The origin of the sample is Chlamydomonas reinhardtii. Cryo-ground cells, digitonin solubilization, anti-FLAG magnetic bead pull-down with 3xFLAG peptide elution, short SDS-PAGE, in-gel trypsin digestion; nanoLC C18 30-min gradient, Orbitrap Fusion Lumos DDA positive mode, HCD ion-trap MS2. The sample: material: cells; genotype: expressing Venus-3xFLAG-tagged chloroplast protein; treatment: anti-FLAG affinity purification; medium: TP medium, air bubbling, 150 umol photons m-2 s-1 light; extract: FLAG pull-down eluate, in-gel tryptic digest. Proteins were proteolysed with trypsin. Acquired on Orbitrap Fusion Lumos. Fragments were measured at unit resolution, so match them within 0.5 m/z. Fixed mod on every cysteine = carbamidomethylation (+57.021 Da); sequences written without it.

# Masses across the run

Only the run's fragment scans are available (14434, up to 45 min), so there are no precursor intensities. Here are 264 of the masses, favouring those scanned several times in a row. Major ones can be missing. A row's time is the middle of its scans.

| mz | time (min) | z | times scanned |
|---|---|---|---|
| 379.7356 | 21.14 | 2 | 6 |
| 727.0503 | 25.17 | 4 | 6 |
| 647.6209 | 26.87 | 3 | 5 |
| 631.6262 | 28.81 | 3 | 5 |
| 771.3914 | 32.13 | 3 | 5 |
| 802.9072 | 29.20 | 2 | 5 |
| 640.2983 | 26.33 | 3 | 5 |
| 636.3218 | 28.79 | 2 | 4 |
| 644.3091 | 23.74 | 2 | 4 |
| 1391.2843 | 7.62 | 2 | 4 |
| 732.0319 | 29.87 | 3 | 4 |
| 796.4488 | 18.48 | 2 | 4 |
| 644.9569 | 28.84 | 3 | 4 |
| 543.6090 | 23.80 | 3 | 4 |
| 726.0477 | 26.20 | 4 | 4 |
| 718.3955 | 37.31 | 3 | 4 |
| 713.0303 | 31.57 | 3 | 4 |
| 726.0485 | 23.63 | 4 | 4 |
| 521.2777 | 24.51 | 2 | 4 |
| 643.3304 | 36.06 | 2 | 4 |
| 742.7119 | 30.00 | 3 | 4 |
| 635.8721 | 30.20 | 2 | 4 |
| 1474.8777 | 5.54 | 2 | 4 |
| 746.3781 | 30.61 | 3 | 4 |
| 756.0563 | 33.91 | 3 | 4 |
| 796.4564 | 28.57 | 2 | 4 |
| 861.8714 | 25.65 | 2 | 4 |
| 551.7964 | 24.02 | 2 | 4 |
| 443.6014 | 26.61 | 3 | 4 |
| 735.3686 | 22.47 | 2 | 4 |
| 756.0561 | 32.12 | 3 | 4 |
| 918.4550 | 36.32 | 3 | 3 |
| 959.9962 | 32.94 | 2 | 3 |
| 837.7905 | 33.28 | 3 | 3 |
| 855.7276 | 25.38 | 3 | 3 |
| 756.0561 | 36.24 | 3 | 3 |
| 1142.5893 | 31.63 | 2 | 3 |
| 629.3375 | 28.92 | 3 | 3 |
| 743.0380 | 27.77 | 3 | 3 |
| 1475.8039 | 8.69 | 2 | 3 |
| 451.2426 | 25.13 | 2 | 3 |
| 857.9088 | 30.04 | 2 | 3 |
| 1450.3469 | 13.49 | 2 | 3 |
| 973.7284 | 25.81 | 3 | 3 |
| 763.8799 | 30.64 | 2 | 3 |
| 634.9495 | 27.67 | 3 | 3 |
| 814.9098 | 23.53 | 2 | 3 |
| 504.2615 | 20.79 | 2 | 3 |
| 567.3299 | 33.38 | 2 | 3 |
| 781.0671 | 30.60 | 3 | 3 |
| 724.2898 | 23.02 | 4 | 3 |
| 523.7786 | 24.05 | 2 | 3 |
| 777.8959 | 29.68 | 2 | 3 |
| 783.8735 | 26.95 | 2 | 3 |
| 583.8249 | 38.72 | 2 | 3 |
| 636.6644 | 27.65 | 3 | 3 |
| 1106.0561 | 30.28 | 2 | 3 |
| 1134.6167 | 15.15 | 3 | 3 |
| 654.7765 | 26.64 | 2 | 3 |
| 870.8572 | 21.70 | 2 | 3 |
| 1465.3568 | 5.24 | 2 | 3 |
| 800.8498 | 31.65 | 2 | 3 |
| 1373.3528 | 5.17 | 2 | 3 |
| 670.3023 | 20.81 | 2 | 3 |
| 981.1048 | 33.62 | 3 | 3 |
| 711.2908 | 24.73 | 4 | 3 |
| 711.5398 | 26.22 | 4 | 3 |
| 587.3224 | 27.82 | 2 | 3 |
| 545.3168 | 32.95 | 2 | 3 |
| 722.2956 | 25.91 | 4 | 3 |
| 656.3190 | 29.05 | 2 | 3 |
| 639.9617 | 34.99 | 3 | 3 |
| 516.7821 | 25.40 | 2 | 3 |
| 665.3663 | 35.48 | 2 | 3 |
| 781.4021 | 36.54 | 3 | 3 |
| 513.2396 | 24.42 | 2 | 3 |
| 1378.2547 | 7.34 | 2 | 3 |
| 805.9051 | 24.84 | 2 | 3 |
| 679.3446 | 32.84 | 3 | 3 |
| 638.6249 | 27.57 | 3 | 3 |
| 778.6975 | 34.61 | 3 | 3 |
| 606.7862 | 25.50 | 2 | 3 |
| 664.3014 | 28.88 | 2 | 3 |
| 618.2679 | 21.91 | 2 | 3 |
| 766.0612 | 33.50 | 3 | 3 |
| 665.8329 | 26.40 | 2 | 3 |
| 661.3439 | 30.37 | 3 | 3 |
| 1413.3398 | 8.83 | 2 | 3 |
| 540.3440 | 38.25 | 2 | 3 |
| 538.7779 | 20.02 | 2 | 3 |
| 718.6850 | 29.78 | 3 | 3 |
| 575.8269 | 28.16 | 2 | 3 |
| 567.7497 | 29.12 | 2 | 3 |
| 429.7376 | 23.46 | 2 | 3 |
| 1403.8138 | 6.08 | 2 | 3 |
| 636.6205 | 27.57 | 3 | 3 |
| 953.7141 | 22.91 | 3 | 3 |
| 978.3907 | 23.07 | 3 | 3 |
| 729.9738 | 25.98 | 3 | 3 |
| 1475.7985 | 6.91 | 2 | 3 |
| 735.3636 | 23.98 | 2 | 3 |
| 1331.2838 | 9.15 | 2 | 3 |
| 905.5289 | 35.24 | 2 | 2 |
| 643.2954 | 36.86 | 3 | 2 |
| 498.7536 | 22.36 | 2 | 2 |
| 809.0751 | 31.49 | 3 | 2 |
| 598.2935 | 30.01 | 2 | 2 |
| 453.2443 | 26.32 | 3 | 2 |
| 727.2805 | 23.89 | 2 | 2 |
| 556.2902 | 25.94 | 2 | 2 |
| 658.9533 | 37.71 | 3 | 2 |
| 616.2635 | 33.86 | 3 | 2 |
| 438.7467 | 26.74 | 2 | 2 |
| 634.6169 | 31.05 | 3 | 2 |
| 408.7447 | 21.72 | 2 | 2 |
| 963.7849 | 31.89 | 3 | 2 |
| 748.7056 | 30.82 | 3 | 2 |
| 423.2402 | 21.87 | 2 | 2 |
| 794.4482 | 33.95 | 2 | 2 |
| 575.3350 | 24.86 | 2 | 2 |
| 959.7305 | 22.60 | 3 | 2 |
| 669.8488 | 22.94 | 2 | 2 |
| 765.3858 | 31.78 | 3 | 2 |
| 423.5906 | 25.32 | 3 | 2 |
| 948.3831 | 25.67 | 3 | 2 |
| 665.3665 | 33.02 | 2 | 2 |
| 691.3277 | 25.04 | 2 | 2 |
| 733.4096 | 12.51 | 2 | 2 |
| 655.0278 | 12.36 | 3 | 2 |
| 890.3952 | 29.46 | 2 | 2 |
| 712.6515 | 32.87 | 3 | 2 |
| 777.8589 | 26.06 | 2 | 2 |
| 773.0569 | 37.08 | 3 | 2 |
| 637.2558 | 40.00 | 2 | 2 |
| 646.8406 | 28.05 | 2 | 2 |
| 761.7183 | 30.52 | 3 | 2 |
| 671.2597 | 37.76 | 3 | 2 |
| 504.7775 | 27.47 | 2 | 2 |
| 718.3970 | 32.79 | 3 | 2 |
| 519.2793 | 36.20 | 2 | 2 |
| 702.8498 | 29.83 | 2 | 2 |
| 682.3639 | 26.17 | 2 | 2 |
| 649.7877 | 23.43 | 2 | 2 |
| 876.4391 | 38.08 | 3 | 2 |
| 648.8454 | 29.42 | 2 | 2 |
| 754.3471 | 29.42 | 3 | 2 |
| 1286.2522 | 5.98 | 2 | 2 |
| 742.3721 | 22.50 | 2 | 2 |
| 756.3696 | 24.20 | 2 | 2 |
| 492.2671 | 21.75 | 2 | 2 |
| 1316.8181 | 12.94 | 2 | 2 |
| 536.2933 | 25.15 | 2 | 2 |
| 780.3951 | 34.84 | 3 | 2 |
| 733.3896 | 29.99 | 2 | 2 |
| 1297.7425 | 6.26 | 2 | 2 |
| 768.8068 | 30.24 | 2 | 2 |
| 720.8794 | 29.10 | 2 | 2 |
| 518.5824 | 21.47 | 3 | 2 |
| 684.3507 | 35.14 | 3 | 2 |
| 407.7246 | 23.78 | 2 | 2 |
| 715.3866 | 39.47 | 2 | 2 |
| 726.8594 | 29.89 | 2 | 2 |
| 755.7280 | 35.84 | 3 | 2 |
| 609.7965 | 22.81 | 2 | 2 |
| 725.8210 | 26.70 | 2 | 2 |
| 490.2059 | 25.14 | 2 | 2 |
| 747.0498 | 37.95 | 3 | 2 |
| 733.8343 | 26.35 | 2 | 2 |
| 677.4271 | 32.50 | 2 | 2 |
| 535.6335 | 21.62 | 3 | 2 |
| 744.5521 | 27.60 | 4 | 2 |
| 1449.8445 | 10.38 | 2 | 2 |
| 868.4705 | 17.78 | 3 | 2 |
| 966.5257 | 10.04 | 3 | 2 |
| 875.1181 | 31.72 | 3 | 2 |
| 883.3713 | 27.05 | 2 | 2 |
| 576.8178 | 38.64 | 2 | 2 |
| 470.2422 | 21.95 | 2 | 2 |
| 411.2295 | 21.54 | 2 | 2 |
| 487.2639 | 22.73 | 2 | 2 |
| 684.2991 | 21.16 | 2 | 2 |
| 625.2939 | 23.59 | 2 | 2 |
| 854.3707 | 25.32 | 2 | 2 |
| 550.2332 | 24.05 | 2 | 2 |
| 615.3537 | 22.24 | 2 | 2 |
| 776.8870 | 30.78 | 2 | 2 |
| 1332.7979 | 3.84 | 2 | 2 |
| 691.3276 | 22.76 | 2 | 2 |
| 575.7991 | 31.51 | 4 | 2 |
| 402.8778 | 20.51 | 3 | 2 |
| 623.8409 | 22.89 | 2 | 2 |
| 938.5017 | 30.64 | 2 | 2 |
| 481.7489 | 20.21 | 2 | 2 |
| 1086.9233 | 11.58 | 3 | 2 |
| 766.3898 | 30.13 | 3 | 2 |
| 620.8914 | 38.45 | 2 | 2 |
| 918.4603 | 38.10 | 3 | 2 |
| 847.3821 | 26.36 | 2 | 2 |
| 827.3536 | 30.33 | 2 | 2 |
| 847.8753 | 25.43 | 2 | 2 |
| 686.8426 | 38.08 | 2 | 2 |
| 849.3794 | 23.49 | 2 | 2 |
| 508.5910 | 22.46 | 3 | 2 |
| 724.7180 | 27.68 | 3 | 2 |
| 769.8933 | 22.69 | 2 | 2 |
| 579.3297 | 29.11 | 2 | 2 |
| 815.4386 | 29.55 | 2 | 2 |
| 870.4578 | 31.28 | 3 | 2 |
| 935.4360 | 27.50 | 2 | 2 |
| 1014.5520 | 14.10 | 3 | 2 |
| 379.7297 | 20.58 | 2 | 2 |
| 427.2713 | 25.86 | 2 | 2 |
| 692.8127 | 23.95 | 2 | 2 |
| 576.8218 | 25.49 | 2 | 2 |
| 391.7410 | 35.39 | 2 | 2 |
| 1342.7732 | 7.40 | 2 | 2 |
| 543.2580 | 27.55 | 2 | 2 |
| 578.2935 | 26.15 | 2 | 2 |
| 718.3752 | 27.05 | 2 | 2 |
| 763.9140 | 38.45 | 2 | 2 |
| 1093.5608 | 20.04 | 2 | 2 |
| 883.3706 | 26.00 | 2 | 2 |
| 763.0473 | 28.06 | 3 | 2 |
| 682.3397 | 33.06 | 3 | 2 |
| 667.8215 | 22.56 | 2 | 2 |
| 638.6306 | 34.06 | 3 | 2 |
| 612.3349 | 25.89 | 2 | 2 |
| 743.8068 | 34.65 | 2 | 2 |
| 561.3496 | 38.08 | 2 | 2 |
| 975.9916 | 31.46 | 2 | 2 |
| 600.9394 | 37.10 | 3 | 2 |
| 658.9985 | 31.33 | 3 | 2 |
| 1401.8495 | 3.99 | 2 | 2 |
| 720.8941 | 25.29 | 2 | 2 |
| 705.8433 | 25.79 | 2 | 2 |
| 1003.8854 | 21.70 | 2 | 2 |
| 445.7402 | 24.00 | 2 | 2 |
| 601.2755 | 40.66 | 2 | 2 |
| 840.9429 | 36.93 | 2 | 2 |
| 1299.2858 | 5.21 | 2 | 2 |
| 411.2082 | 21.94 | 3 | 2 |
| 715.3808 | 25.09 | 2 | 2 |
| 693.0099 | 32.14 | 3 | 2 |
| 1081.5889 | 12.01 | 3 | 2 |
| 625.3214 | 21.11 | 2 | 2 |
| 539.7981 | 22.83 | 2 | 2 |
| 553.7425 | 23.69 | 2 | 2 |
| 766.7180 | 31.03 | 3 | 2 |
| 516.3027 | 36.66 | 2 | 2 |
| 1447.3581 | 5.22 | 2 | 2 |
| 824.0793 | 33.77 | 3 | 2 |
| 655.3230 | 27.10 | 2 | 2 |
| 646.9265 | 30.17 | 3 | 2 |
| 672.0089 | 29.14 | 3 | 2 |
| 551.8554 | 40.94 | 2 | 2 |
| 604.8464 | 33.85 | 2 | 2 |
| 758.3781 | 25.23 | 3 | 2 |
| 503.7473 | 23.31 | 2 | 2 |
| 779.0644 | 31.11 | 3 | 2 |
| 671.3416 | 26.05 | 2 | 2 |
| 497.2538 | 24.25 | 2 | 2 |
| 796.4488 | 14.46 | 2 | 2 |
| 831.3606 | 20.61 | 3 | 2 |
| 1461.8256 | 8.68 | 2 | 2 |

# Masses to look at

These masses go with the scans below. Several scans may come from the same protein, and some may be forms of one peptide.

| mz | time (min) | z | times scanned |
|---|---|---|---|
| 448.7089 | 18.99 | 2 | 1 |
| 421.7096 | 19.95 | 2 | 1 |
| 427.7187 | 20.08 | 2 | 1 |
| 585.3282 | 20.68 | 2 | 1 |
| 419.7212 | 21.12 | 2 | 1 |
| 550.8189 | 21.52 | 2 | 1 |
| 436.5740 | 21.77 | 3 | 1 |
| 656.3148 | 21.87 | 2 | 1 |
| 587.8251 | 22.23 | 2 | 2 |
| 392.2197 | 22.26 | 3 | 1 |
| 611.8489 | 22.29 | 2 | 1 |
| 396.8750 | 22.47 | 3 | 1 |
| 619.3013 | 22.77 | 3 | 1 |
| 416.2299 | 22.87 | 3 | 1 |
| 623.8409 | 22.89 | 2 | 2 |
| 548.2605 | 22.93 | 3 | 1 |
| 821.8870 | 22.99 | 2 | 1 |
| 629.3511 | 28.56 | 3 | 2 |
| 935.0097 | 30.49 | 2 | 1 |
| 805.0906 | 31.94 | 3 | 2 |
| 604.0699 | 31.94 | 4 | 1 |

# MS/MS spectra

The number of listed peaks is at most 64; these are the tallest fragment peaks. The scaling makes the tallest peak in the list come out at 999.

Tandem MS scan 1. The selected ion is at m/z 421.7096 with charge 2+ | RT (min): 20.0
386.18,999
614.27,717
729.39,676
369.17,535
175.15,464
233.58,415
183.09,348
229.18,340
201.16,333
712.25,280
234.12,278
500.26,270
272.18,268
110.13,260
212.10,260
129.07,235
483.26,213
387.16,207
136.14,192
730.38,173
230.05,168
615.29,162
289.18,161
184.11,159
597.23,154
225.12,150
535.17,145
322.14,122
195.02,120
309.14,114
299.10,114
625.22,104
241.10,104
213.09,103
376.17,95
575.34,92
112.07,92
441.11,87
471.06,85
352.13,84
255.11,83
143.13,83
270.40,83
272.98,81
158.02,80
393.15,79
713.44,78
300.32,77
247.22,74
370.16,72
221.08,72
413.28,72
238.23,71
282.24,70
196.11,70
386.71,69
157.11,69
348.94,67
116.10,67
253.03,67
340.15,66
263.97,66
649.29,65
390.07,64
Sequence: LDNNPNR
Confidence in the match: almost certain
Protein: LciB (Pmp1, Q0ZAI6)
Fragment matches:
y1-H2O: 157.11
y1: 175.15
a2: 201.16
b2: 229.18
y2-NH3: 272.18
y2: 289.18
y3-NH3: 369.17
y3-NH3 13C: 370.16
y3: 386.18
y4-NH3: 483.26
y4: 500.26
y5: 614.27
y5 13C: 615.29
y6: 729.39
y6 13C: 730.38

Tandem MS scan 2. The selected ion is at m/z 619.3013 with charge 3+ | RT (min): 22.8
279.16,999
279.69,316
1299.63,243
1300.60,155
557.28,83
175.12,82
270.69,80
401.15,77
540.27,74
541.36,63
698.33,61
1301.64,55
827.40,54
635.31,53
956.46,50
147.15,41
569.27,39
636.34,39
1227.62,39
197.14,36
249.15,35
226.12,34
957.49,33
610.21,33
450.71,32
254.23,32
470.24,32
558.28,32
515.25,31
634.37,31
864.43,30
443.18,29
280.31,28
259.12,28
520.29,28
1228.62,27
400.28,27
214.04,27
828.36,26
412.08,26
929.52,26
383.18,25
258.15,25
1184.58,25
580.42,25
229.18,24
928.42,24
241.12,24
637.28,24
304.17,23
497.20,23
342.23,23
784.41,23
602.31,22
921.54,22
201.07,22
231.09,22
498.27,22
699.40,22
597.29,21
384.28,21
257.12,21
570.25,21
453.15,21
Sequence: GRQQVEEEVEDPRER
Confidence in the match: almost certain
Protein: Plastid lipid-associated protein/fibrillin conserved domain-containing protein (CHLRE_07g325736v5, A0A2K3DJF7)
Fragment matches:
y1: 175.12
b2-NH3: 197.14
b2: 214.04
y4²⁺: 279.16
y2: 304.17
b3: 342.23
y6²⁺: 401.15
y7²⁺: 450.71
b4: 470.24
y8²⁺: 515.25
y4-NH3: 540.27
y4: 557.28
y4 13C: 558.28
b5: 569.27
b6: 698.33
b6 13C: 699.40
b7: 827.40
b7 13C: 828.36
b8: 956.46
b8 13C: 957.49
b10: 1184.58
b11: 1299.63
b11 13C: 1300.60

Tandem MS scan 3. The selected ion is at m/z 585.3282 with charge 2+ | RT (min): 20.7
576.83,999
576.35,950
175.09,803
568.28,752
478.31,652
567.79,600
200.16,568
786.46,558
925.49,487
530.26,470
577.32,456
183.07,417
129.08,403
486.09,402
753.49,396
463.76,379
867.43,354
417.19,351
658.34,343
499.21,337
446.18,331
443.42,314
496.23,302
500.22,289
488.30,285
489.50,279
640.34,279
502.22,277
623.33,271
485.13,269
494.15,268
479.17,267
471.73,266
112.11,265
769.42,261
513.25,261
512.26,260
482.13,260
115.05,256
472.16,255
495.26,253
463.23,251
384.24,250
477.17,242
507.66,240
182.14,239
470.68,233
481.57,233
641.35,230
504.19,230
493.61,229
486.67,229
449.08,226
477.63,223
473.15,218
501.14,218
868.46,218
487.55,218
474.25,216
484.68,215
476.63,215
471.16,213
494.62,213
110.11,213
Sequence: QVRQQLNQR
Confidence in the match: almost certain
Protein: Plastid lipid-associated protein/fibrillin conserved domain-containing protein (CHLRE_07g325736v5, A0A2K3DJF7)
Fragment matches:
y1: 175.09
a2: 200.16
b3: 384.24
y3: 417.19
y7²⁺: 471.73
b4: 512.26
y4-NH3: 513.25
y4: 530.26
precursor-H2O²⁺: 576.35
b5-NH3: 623.33
b5: 640.34
y5: 658.34
b6: 753.49
y6: 786.46
b7: 867.43
b7 13C: 868.46

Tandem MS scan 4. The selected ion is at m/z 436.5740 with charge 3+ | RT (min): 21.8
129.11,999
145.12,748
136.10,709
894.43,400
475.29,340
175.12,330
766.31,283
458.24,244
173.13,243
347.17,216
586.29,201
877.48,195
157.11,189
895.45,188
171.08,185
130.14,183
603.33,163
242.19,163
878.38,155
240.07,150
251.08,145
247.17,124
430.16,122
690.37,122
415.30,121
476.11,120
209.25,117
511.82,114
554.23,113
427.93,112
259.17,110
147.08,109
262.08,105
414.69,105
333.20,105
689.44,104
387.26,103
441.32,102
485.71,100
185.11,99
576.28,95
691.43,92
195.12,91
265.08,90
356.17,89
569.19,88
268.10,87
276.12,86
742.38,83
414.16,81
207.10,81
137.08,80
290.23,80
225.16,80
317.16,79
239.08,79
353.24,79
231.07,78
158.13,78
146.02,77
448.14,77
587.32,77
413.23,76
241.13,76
Sequence: TAIKQYQQATR
Confidence in the match: almost certain
Protein: Geranylgeranyl diphosphate reductase, chloroplastic (CHLRE_01g050950v5, A8HNE8)
Fragment matches:
Imm-Y: 136.10
a2: 145.12
y1-H2O: 157.11
b2: 173.13
y1: 175.12
y2-NH3: 259.17
y2: 276.12
y3: 347.17
b6²⁺: 353.24
y7²⁺: 448.14
y4-NH3: 458.24
y4: 475.29
y4 13C: 476.11
y8²⁺: 511.82
y5-NH3: 586.29
y5-NH3 13C: 587.32
y5: 603.33
y6: 766.31
y7: 894.43
y7 13C: 895.45

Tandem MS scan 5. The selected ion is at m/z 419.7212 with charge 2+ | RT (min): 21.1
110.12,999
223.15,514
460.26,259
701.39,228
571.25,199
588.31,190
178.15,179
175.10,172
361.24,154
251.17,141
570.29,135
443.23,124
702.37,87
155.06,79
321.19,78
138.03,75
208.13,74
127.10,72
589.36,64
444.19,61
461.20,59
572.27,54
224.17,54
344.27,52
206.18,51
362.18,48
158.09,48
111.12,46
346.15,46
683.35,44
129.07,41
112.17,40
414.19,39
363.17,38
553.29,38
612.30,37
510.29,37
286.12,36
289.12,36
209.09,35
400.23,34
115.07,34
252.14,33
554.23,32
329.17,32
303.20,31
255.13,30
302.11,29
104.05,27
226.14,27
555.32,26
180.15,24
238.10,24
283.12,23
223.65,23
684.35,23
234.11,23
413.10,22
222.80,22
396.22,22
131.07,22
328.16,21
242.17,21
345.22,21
Sequence: HIQPGMR
Confidence in the match: almost certain
Protein: LciB (Pmp1, Q0ZAI6)
Fragment matches:
Imm-M: 104.05
y1-NH3: 158.09
y1: 175.10
a2: 223.15
b2: 251.17
y2-NH3: 289.12
y3-NH3: 346.15
b3-H2O: 361.24
y3: 363.17
y4-NH3: 443.23
y4: 460.26
y4 13C: 461.20
y5-H2O: 570.29
y5-NH3: 571.25
y5-NH3 13C: 572.27
y5: 588.31
y5 13C: 589.36
y6: 701.39
y6 13C: 702.37

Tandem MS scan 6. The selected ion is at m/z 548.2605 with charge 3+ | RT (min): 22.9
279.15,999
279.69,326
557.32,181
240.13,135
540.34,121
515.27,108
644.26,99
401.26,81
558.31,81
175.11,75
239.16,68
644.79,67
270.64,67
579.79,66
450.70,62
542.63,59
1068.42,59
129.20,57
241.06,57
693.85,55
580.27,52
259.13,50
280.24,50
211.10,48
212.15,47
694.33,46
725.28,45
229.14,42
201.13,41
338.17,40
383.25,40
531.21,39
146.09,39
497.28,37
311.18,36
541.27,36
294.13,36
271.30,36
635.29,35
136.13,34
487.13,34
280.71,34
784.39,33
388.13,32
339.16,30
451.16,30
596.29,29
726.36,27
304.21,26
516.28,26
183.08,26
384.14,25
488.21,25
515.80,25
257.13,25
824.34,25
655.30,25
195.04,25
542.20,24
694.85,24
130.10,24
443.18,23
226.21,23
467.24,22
Compared with scan 2, this peptide measures about 213.12 Da lighter. The peaks in common include scan 2's y1, y2, y4, y4²⁺, y6²⁺, y7²⁺ and y8²⁺. Shifted by that mass: that scan's b4 to 257.13 (b2 here).
Sequence: QQVEEEVEDPRER
Confidence in the match: almost certain
Protein: Plastid lipid-associated protein/fibrillin conserved domain-containing protein (CHLRE_07g325736v5, A0A2K3DJF7)
Fragment matches:
y1: 175.11
a2: 229.14
b2-H2O: 239.16
b2-NH3: 240.13
b2: 257.13
y4²⁺: 279.15
y2: 304.21
y6²⁺: 401.26
y7²⁺: 450.70
b4-H2O: 467.24
y8²⁺: 515.27
y4-NH3: 540.34
y4-NH3 13C: 541.27
y4: 557.32
y4 13C: 558.31
y9²⁺: 579.79
b5-H2O: 596.29
y10²⁺: 644.26
y11²⁺: 693.85

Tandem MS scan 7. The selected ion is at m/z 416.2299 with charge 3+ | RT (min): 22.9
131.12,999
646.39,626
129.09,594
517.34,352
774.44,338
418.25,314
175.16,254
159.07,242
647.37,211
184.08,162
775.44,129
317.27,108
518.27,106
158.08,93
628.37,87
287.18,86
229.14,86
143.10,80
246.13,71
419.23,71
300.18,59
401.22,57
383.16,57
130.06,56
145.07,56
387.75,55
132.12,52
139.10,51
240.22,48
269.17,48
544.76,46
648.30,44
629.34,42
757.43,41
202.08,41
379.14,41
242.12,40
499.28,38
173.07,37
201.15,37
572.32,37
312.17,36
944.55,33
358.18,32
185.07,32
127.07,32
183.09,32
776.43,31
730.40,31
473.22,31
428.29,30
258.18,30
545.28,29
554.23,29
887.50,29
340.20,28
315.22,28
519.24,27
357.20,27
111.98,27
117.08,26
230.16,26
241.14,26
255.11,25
Sequence: SAGSGLKEVTAAR
Confidence in the match: almost certain
Protein: Plastid lipid-associated protein/fibrillin conserved domain-containing protein (CHLRE_07g325736v5, A0A2K3DJF7)
Fragment matches:
a2: 131.12
y1-NH3: 158.08
b2: 159.07
y1: 175.16
y2-NH3: 229.14
y2: 246.13
y3-NH3: 300.18
y3: 317.27
y7²⁺: 387.75
y4-NH3: 401.22
y4: 418.25
y4 13C: 419.23
b6: 473.22
y5-H2O: 499.28
y5: 517.34
y5 13C: 518.27
y6-H2O: 628.37
y6: 646.39
y6 13C: 647.37
b8: 730.40
y7: 774.44
y7 13C: 775.44
y8: 887.50
y9: 944.55

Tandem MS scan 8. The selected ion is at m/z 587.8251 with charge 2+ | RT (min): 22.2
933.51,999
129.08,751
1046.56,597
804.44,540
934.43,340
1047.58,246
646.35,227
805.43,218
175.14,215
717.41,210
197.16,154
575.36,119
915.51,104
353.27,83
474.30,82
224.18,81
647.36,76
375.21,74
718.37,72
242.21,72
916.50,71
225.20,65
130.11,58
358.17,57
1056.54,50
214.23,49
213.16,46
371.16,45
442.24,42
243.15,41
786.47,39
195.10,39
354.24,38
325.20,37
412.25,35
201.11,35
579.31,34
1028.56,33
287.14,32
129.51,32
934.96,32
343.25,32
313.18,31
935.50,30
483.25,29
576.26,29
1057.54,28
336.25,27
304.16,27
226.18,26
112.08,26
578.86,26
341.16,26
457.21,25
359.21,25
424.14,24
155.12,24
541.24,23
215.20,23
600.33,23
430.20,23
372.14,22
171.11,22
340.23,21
Sequence: KLESAATVAER
Confidence in the match: almost certain
Protein: Plastid lipid-associated protein/fibrillin conserved domain-containing protein (CHLRE_07g325736v5, A0A2K3DJF7)
Fragment matches:
y1: 175.14
a2: 214.23
b2-H2O: 224.18
b2: 242.21
y2-NH3: 287.14
y2: 304.16
a3: 343.25
b3-H2O: 353.27
y3-NH3: 358.17
b3: 371.16
y3: 375.21
a4: 430.20
y4-NH3: 457.21
y4: 474.30
y5: 575.36
y5 13C: 576.26
precursor-H2O²⁺: 578.86
b6: 600.33
y6: 646.35
y6 13C: 647.36
y7: 717.41
y7 13C: 718.37
y8-H2O: 786.47
y8: 804.44
y8 13C: 805.43
y9-H2O: 915.51
y9: 933.51
y9 13C: 934.43
y10-H2O: 1028.56
y10: 1046.56
y10 13C: 1047.58

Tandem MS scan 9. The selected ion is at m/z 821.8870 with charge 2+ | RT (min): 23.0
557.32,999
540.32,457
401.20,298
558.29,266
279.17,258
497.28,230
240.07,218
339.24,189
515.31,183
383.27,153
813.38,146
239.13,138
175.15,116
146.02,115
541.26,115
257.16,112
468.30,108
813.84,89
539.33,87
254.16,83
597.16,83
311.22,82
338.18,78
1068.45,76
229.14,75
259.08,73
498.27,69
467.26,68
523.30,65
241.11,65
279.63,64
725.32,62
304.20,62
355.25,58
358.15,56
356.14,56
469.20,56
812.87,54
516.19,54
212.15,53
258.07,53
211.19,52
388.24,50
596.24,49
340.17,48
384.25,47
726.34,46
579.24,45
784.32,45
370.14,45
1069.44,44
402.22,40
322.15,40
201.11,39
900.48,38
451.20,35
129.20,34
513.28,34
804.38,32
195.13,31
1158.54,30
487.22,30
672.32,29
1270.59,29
Same neutral mass as scan 6, in a different charge state and at about the same time. Recurring here: that scan's b2, y1, y2, y4, y6²⁺ and y8²⁺.
Sequence: QQVEEEVEDPRER
Confidence in the match: highly likely
Protein: Plastid lipid-associated protein/fibrillin conserved domain-containing protein (CHLRE_07g325736v5, A0A2K3DJF7)
Fragment matches:
y1: 175.15
a2: 229.14
b2-H2O: 239.13
b2-NH3: 240.07
b2: 257.16
y2: 304.20
b3-H2O: 338.18
b3-NH3: 339.24
y6²⁺: 401.20
b4-H2O: 467.26
b4-NH3: 468.30
y8²⁺: 515.31
y4-H2O: 539.33
y4-NH3: 540.32
y4-NH3 13C: 541.26
y4: 557.32
y4 13C: 558.29
b5-H2O: 596.24
b5-NH3: 597.16
y5: 672.32
b6-H2O: 725.32
y6-NH3: 784.32
precursor-H2O²⁺: 812.87
precursor-NH3²⁺: 813.84
y7: 900.48
b9-H2O: 1068.45
y9: 1158.54
y10-NH3: 1270.59

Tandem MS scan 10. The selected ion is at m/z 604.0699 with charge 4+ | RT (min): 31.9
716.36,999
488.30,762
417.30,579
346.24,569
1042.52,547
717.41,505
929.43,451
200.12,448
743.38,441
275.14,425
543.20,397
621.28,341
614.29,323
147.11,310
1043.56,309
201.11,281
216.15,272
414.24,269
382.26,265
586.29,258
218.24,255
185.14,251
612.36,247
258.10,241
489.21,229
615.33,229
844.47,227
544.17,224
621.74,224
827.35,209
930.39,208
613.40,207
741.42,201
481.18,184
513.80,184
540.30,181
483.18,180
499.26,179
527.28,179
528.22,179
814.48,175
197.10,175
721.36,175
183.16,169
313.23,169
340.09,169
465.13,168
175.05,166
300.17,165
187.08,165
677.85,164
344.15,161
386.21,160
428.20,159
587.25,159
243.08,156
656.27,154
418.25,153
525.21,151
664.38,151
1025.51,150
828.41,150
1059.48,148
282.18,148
Sequence: AKVDEAEADIKAISQQLDAAAGAK
Confidence in the match: almost certain
Protein: Plastid lipid-associated protein/fibrillin conserved domain-containing protein (CHLRE_07g325736v5, A0A2K3DJF7)
Fragment matches:
y1: 147.11
b2-NH3: 183.16
b2: 200.12
y2: 218.24
y3: 275.14
b3-NH3: 282.18
y4: 346.24
a4: 386.21
b4: 414.24
y5: 417.30
y5 13C: 418.25
b9²⁺: 465.13
y6: 488.30
y6 13C: 489.21
b5: 543.20
b12-H2O²⁺: 612.36
b6: 614.29
b12²⁺: 621.28
y8: 716.36
y8 13C: 717.41
b14²⁺: 721.36
b7: 743.38
b8: 814.48
y9: 844.47
b9: 929.43
b9 13C: 930.39
b10-NH3 or b20-H2O²⁺: 1025.51
b10: 1042.52
b10 13C: 1043.56
y11: 1059.48

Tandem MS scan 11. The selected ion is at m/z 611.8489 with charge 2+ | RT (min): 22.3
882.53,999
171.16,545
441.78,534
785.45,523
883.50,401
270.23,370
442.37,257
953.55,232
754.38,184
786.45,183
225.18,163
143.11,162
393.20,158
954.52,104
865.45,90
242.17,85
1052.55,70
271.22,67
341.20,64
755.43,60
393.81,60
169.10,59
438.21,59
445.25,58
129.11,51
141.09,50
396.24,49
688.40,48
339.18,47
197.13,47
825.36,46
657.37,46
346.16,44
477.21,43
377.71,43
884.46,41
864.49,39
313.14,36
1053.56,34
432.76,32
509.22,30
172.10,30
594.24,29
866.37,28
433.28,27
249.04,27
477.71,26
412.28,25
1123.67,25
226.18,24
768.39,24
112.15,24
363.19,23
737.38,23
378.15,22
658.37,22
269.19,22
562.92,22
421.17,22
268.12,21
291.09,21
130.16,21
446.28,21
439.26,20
Sequence: VAVAPPSRPGSGK
Confidence in the match: almost certain
Protein: Plastid lipid-associated protein/fibrillin conserved domain-containing protein (CHLRE_07g325736v5, A0A2K3DJF7)
Fragment matches:
y1-H2O: 129.11
a2: 143.11
b2: 171.16
a3: 242.17
b3: 270.23
y3: 291.09
b4: 341.20
y8²⁺: 393.20
b5: 438.21
b5 13C: 439.26
y9²⁺: 441.78
y5: 445.25
y5 13C: 446.28
y7: 688.40
y8-NH3: 768.39
y8: 785.45
y8 13C: 786.45
y9-H2O: 864.49
y9-NH3: 865.45
y9-NH3 13C: 866.37
y9: 882.53
y9 13C: 883.50
y10: 953.55
y10 13C: 954.52
y11: 1052.55
y11 13C: 1053.56
y12: 1123.67

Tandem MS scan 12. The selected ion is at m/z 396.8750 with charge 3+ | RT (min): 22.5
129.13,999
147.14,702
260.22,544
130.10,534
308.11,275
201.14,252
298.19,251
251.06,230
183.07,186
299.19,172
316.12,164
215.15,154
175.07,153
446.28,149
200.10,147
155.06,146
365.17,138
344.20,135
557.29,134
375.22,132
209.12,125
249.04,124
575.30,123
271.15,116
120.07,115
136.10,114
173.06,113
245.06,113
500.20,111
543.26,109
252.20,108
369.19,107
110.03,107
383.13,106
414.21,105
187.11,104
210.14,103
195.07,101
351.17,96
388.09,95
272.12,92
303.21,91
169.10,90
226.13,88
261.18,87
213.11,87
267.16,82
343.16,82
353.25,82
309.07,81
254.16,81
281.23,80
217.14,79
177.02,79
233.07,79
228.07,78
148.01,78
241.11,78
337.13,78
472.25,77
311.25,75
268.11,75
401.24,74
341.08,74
Compared with scan 10, the neutral mass is about 1224.65 Da lighter. Shared peaks include that scan's b2, b4, b5 and y1.
Sequence: AKVDEAEADIK
Confidence in the match: almost certain
Protein: Plastid lipid-associated protein/fibrillin conserved domain-containing protein (CHLRE_07g325736v5, A0A2K3DJF7)
Fragment matches:
y1-H2O: 129.13
y1: 147.14
b2-NH3: 183.07
b2: 200.10
y2: 260.22
b3-H2O: 281.23
y3: 375.22
b4: 414.21
y4: 446.28
b5: 543.26
y5: 575.30

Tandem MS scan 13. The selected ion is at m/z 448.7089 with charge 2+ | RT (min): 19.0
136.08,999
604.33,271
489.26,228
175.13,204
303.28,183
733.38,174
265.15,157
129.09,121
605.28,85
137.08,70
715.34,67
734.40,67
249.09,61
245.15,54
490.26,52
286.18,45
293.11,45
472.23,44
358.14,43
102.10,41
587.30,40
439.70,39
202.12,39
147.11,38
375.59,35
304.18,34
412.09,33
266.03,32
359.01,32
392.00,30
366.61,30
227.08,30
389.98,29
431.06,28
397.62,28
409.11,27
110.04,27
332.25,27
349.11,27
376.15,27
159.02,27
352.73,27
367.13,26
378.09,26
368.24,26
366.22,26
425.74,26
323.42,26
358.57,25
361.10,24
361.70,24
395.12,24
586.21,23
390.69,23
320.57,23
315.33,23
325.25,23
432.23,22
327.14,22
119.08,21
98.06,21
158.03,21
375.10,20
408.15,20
Sequence: YEDGEKR
Confidence in the match: almost certain
Protein: Large ribosomal subunit protein uL2c (rpl2, Q8HTL2)
Fragment matches:
y1: 175.13
a2: 265.15
y2-NH3: 286.18
b2: 293.11
y2: 303.28
b3: 408.15
y3: 432.23
y4-NH3: 472.23
y4: 489.26
y4 13C: 490.26
y5-NH3: 587.30
y5: 604.33
y5 13C: 605.28
y6-H2O: 715.34
y6: 733.38
y6 13C: 734.40

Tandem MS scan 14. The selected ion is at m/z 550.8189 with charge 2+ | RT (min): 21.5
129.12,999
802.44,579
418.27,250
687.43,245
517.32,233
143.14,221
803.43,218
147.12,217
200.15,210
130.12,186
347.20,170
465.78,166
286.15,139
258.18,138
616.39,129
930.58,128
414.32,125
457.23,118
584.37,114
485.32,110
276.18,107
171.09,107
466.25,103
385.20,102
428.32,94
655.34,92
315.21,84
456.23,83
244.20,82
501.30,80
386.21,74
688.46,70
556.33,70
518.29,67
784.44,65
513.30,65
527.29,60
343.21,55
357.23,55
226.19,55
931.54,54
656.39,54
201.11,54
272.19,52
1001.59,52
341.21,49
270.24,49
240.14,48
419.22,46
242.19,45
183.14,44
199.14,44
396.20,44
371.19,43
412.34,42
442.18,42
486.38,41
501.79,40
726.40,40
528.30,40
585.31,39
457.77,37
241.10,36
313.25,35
Sequence: VAKDAVVAAEK
Confidence in the match: almost certain
Protein: Plastid lipid-associated protein/fibrillin conserved domain-containing protein (CHLRE_07g325736v5, A0A2K3DJF7)
Fragment matches:
y1-H2O: 129.12
a2: 143.14
y1: 147.12
b2: 171.09
y2-H2O: 258.18
y2: 276.18
y3: 347.20
b4-H2O: 396.20
b4: 414.32
y4: 418.27
y4 13C: 419.22
y9²⁺: 465.78
b5: 485.32
b5 13C: 486.38
y10²⁺: 501.30
y5: 517.32
y5 13C: 518.29
a6: 556.33
b6: 584.37
b6 13C: 585.31
y6: 616.39
y7: 687.43
y7 13C: 688.46
y8-H2O: 784.44
y8: 802.44
y8 13C: 803.43
y9: 930.58
y9 13C: 931.54
y10: 1001.59

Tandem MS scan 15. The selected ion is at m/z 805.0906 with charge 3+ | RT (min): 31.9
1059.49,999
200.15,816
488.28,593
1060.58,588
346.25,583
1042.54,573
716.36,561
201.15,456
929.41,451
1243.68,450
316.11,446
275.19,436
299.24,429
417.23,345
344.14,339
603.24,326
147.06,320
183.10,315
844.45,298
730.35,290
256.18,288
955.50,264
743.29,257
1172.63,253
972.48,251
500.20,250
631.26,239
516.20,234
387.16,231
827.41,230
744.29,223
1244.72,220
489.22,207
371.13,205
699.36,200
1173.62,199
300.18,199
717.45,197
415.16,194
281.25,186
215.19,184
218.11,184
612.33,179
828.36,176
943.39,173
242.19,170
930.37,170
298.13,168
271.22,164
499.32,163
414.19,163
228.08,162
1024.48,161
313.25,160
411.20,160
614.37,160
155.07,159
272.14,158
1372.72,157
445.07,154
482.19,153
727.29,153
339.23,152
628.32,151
Same neutral mass as scan 10, in a different charge state and at about the same time. Shared peaks include that scan's y2, y3, y4, y5, y6, y8, y9 and y11.
Sequence: AKVDEAEADIKAISQQLDAAAGAK
Confidence in the match: almost certain
Protein: Plastid lipid-associated protein/fibrillin conserved domain-containing protein (CHLRE_07g325736v5, A0A2K3DJF7)
Fragment matches:
y1: 147.06
b2-NH3: 183.10
b2: 200.15
y2: 218.11
a3: 271.22
y3: 275.19
b3-H2O: 281.25
b3: 299.24
y4: 346.25
b4: 414.19
y5: 417.23
y6: 488.28
y6 13C: 489.22
y7: 603.24
b12-H2O²⁺: 612.33
b6: 614.37
y8-NH3: 699.36
y8: 716.36
y8 13C: 717.45
b7 or y15²⁺: 743.29
y9: 844.45
b9: 929.41
b9 13C: 930.37
y10-NH3: 955.50
y10: 972.48
b10-H2O: 1024.48
b10: 1042.54
y11: 1059.49
y11 13C: 1060.58
y12: 1172.63
y12 13C: 1173.62
y13: 1243.68
y13 13C: 1244.72

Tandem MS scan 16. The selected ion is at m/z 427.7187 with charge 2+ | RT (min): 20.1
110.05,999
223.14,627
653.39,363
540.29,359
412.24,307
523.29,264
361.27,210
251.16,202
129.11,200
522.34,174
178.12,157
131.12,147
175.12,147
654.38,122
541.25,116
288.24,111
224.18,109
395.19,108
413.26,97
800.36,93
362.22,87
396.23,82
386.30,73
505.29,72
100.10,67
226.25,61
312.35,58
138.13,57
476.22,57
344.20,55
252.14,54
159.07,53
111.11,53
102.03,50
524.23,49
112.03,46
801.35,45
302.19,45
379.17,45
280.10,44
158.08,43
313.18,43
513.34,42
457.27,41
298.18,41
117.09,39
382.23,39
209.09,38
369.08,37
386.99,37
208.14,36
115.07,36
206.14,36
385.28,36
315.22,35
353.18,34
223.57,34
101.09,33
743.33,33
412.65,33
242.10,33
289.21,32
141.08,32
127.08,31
Against scan 5, the neutral mass is about 16.00 Da heavier. Recurring here: scan 5's b2 and y1. Shifted by that mass: scan 5's y4 to 476.22.
Sequence: HIQP(ox)GMR
Confidence in the match: more likely than not
Other candidates: HIQPGM(ox)R [less likely]
Protein: LciB (Pmp1, Q0ZAI6)
Fragment matches, taking the likeliest candidate:
y1-NH3: 158.08
y1: 175.12
a2: 223.14
b2: 251.16
y2-H2O: 288.24
b3-H2O: 361.27
b3: 379.17
y4: 476.22

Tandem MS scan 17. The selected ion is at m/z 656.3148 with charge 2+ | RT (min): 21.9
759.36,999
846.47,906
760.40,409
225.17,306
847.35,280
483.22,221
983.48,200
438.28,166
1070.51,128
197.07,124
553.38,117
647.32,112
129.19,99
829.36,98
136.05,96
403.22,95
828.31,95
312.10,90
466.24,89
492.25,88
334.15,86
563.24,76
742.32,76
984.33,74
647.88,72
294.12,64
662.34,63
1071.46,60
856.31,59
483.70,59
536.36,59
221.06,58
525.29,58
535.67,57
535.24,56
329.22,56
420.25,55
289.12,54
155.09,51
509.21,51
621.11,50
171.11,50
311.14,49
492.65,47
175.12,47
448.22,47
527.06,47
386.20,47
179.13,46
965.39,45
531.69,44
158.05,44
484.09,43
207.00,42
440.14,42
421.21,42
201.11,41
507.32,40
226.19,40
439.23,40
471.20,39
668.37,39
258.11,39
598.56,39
Sequence: AGLSHSPVCNGGR
Confidence in the match: almost certain
Protein: LciB (Pmp1, Q0ZAI6)
Fragment matches:
b2: 129.19
y1-NH3: 158.05
y1: 175.12
y3: 289.12
b4-H2O: 311.14
b4: 329.22
y4-NH3: 386.20
y4: 403.22
a5: 438.28
b5-H2O: 448.22
b5: 466.24
y9-H2O²⁺: 483.22
y9²⁺: 492.25
a6: 525.29
b6-H2O: 535.24
b6: 553.38
y5: 563.24
precursor-H2O²⁺: 647.32
y6: 662.34
y7-NH3: 742.32
y7: 759.36
y7 13C: 760.40
y8-H2O: 828.31
y8-NH3: 829.36
y8: 846.47
y8 13C: 847.35
y9-H2O: 965.39
y9: 983.48
y9 13C: 984.33
y10: 1070.51
y10 13C: 1071.46

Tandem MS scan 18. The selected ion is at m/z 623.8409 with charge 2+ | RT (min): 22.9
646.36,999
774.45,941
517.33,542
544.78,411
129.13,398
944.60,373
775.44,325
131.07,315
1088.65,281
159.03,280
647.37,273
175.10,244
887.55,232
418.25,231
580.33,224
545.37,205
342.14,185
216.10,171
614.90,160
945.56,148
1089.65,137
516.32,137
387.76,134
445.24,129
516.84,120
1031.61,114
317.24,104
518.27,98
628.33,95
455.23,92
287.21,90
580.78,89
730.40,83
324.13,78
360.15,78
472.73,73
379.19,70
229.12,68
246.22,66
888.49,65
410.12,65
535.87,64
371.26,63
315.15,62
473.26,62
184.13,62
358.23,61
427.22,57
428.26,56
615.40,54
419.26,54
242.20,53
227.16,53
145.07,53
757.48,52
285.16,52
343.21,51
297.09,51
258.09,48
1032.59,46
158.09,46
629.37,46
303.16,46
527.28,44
Same neutral mass as scan 7, in a different charge state and at about the same time. Recurring here: that scan's y3, y4, y5, y6, y7, y7²⁺, y8 and y9.
Sequence: SAGSGLKEVTAAR
Confidence in the match: almost certain
Protein: Plastid lipid-associated protein/fibrillin conserved domain-containing protein (CHLRE_07g325736v5, A0A2K3DJF7)
Fragment matches:
a2: 131.07
y1-NH3: 158.09
b2: 159.03
y1: 175.10
b3: 216.10
y2-NH3: 229.12
y2: 246.22
b4-H2O: 285.16
b4: 303.16
y3: 317.24
b5-H2O: 342.14
b5: 360.15
y7²⁺: 387.76
y4: 418.25
y4 13C: 419.26
a6: 445.24
b6-H2O: 455.23
y9²⁺: 472.73
b6: 473.26
y10²⁺: 516.32
y5: 517.33
y5 13C: 518.27
y11²⁺: 544.78
y12²⁺: 580.33
precursor-H2O²⁺: 614.90
y6-H2O: 628.33
y6: 646.36
y6 13C: 647.37
b8: 730.40
y7-NH3: 757.48
y7: 774.45
y7 13C: 775.44
y8: 887.55
y8 13C: 888.49
y9: 944.60
y9 13C: 945.56
y10: 1031.61
y10 13C: 1032.59
y11: 1088.65
y11 13C: 1089.65

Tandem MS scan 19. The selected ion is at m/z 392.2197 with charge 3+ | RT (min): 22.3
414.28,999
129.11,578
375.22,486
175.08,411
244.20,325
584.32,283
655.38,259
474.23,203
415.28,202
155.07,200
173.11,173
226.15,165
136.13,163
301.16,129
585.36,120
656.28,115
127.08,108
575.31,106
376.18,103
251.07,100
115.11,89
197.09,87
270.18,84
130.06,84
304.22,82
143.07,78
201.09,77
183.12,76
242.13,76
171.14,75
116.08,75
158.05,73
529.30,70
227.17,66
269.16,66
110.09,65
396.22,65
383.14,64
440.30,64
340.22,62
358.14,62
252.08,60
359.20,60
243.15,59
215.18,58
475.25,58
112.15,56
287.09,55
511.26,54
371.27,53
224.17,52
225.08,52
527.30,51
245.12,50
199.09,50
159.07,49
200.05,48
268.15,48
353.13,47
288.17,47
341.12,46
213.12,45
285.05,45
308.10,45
Same neutral mass as scan 8, at another charge and at about the same time. The peaks in common include scan 8's b2, b3, y1, y2, y3, y4 and y5.
Sequence: KLESAATVAER
Confidence in the match: almost certain
Protein: Plastid lipid-associated protein/fibrillin conserved domain-containing protein (CHLRE_07g325736v5, A0A2K3DJF7)
Fragment matches:
y1-NH3: 158.05
y1: 175.08
b2-H2O: 224.17
b2: 242.13
y2-NH3: 287.09
b6²⁺: 301.16
y2: 304.22
y3-NH3: 358.14
b3: 371.27
y3: 375.22
y3 13C: 376.18
y4: 474.23
y4 13C: 475.25
b5-H2O: 511.26
b5: 529.30
y5: 575.31

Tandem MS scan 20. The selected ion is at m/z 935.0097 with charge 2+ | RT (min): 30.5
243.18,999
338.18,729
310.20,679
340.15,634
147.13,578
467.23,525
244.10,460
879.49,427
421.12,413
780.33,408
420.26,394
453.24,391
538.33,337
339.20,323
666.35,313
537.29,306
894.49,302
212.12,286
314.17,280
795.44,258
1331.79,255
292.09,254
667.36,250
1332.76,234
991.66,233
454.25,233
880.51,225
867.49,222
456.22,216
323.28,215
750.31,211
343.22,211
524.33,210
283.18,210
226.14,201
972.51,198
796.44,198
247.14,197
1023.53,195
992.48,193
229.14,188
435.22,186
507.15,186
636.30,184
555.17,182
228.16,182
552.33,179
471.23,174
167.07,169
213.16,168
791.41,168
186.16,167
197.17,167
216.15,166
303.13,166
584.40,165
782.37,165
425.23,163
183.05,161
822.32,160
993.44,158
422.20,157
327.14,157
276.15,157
Sequence: (pyro)-QILEAPNKLVNEVQYK
Confidence in the match: almost certain
Protein: Plastid lipid-associated protein/fibrillin conserved domain-containing protein (CHLRE_07g325736v5, A0A2K3DJF7)
Fragment matches:
y1: 147.13
a2: 197.17
y2-H2O: 292.09
y2 or a3: 310.20
b3: 338.18
y3-H2O: 420.26
b4: 467.23
y4: 537.29
b5: 538.33
y5: 666.35
y6: 780.33
y7: 879.49
y7 13C: 880.51
b9-H2O: 972.51
y11: 1331.79

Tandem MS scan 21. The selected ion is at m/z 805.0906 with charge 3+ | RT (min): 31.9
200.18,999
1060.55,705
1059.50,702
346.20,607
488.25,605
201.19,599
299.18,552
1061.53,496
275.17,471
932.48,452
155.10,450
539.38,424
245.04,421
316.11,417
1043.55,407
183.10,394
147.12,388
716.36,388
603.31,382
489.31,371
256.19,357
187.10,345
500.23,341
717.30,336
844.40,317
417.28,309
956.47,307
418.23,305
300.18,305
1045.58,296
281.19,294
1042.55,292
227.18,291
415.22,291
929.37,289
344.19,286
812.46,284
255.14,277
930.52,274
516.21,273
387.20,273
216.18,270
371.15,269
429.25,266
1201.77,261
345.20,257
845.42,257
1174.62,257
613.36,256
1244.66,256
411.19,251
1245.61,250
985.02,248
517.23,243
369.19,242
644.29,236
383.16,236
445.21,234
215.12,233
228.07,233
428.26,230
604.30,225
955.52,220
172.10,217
The same precursor as scan 15 and at about the same time. The peaks in common include that scan's y3, y4, y5, y6, y7, y8, y9 and y11.
Sequence: AKVDEAEADIKAISQQLDAAAGAK
Confidence in the match: almost certain
Protein: Plastid lipid-associated protein/fibrillin conserved domain-containing protein (CHLRE_07g325736v5, A0A2K3DJF7)
Fragment matches:
y1: 147.12
a2: 172.10
b2-NH3: 183.10
b2 or y2-H2O: 200.18
y3: 275.17
b3-H2O: 281.19
b3: 299.18
y4: 346.20
y5: 417.28
y6: 488.25
y7: 603.31
y8: 716.36
y9: 844.40
b9: 929.37
y10-NH3: 955.52
b10: 1042.55
y11: 1059.50

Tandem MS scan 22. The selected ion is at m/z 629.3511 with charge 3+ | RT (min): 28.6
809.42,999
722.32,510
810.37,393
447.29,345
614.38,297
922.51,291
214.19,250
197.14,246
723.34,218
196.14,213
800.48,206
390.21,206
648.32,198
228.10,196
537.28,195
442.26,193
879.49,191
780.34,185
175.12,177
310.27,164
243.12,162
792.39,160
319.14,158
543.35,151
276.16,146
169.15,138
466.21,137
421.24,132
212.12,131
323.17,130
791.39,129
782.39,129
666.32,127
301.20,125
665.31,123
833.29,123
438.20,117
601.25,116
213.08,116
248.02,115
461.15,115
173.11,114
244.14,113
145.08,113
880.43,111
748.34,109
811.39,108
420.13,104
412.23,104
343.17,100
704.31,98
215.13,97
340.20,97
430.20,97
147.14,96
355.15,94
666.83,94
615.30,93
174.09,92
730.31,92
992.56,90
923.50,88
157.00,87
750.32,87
Compared with scan 20, this peptide measures about 17.03 Da heavier. Shared peaks include that scan's y1, y4, y5, y6 and y7. Shifted by that mass: scan 20's b3 to 355.15.
Sequence: QILEAPNKLVNEVQYK
Confidence in the match: almost certain
Protein: Plastid lipid-associated protein/fibrillin conserved domain-containing protein (CHLRE_07g325736v5, A0A2K3DJF7)
Fragment matches:
y1: 147.14
a2: 214.19
y2: 310.27
b3: 355.15
y3-NH3: 421.24
y3: 438.20
b8²⁺: 447.29
b4-H2O: 466.21
y4: 537.28
y5-H2O: 648.32
y5: 666.32
b7-H2O: 748.34
y6: 780.34
y7: 879.49
y7 13C: 880.43
y8: 992.56

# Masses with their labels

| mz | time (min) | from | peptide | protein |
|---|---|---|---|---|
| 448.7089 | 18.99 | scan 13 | YEDGEKR | rpl2 |
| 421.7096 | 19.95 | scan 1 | LDNNPNR | Pmp1 |
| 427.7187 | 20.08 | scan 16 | HIQP(ox)GMR (site uncertain) | Pmp1 |
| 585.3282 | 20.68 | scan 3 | QVRQQLNQR | Plastid lipid-associated protein/fibrillin conserved domain-containing protein (A0A2K3DJF7) |
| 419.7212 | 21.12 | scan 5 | HIQPGMR | Pmp1 |
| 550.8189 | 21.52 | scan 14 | VAKDAVVAAEK | Plastid lipid-associated protein/fibrillin conserved domain-containing protein (A0A2K3DJF7) |
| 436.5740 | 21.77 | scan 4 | TAIKQYQQATR | Geranylgeranyl diphosphate reductase, chloroplastic (A8HNE8) |
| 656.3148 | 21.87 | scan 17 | AGLSHSPVCNGGR | Pmp1 |
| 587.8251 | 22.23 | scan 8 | KLESAATVAER | Plastid lipid-associated protein/fibrillin conserved domain-containing protein (A0A2K3DJF7) |
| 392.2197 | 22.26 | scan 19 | KLESAATVAER | Plastid lipid-associated protein/fibrillin conserved domain-containing protein (A0A2K3DJF7) |
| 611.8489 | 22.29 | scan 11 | VAVAPPSRPGSGK | Plastid lipid-associated protein/fibrillin conserved domain-containing protein (A0A2K3DJF7) |
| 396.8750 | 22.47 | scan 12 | AKVDEAEADIK | Plastid lipid-associated protein/fibrillin conserved domain-containing protein (A0A2K3DJF7) |
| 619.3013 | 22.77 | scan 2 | GRQQVEEEVEDPRER | Plastid lipid-associated protein/fibrillin conserved domain-containing protein (A0A2K3DJF7) |
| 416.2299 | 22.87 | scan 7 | SAGSGLKEVTAAR | Plastid lipid-associated protein/fibrillin conserved domain-containing protein (A0A2K3DJF7) |
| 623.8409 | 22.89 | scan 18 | SAGSGLKEVTAAR | Plastid lipid-associated protein/fibrillin conserved domain-containing protein (A0A2K3DJF7) |
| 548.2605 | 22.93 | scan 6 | QQVEEEVEDPRER | Plastid lipid-associated protein/fibrillin conserved domain-containing protein (A0A2K3DJF7) |
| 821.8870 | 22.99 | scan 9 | QQVEEEVEDPRER | Plastid lipid-associated protein/fibrillin conserved domain-containing protein (A0A2K3DJF7) |
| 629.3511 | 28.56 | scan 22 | QILEAPNKLVNEVQYK | Plastid lipid-associated protein/fibrillin conserved domain-containing protein (A0A2K3DJF7) |
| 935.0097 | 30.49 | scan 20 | (pyro)-QILEAPNKLVNEVQYK | Plastid lipid-associated protein/fibrillin conserved domain-containing protein (A0A2K3DJF7) |
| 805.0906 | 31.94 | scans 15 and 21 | AKVDEAEADIKAISQQLDAAAGAK | Plastid lipid-associated protein/fibrillin conserved domain-containing protein (A0A2K3DJF7) |
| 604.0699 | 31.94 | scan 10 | AKVDEAEADIKAISQQLDAAAGAK | Plastid lipid-associated protein/fibrillin conserved domain-containing protein (A0A2K3DJF7) |

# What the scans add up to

- Scans 1, 5, 16 and 17: 3 peptides of LciB (Pmp1, Q0ZAI6). These scans cover residues 158-170, 359-365 and 414-420 of its 448 residues.
- Scans 2, 3, 6, 7, 8, 9, 10, 11, 12, 14, 15, 18, 19, 20, 21 and 22: 10 peptides of Plastid lipid-associated protein/fibrillin conserved domain-containing protein (CHLRE_07g325736v5, A0A2K3DJF7). These scans cover residues 152-167, 290-309, 327-339, 357-371, 459-495 and 504-514 of its 530 residues.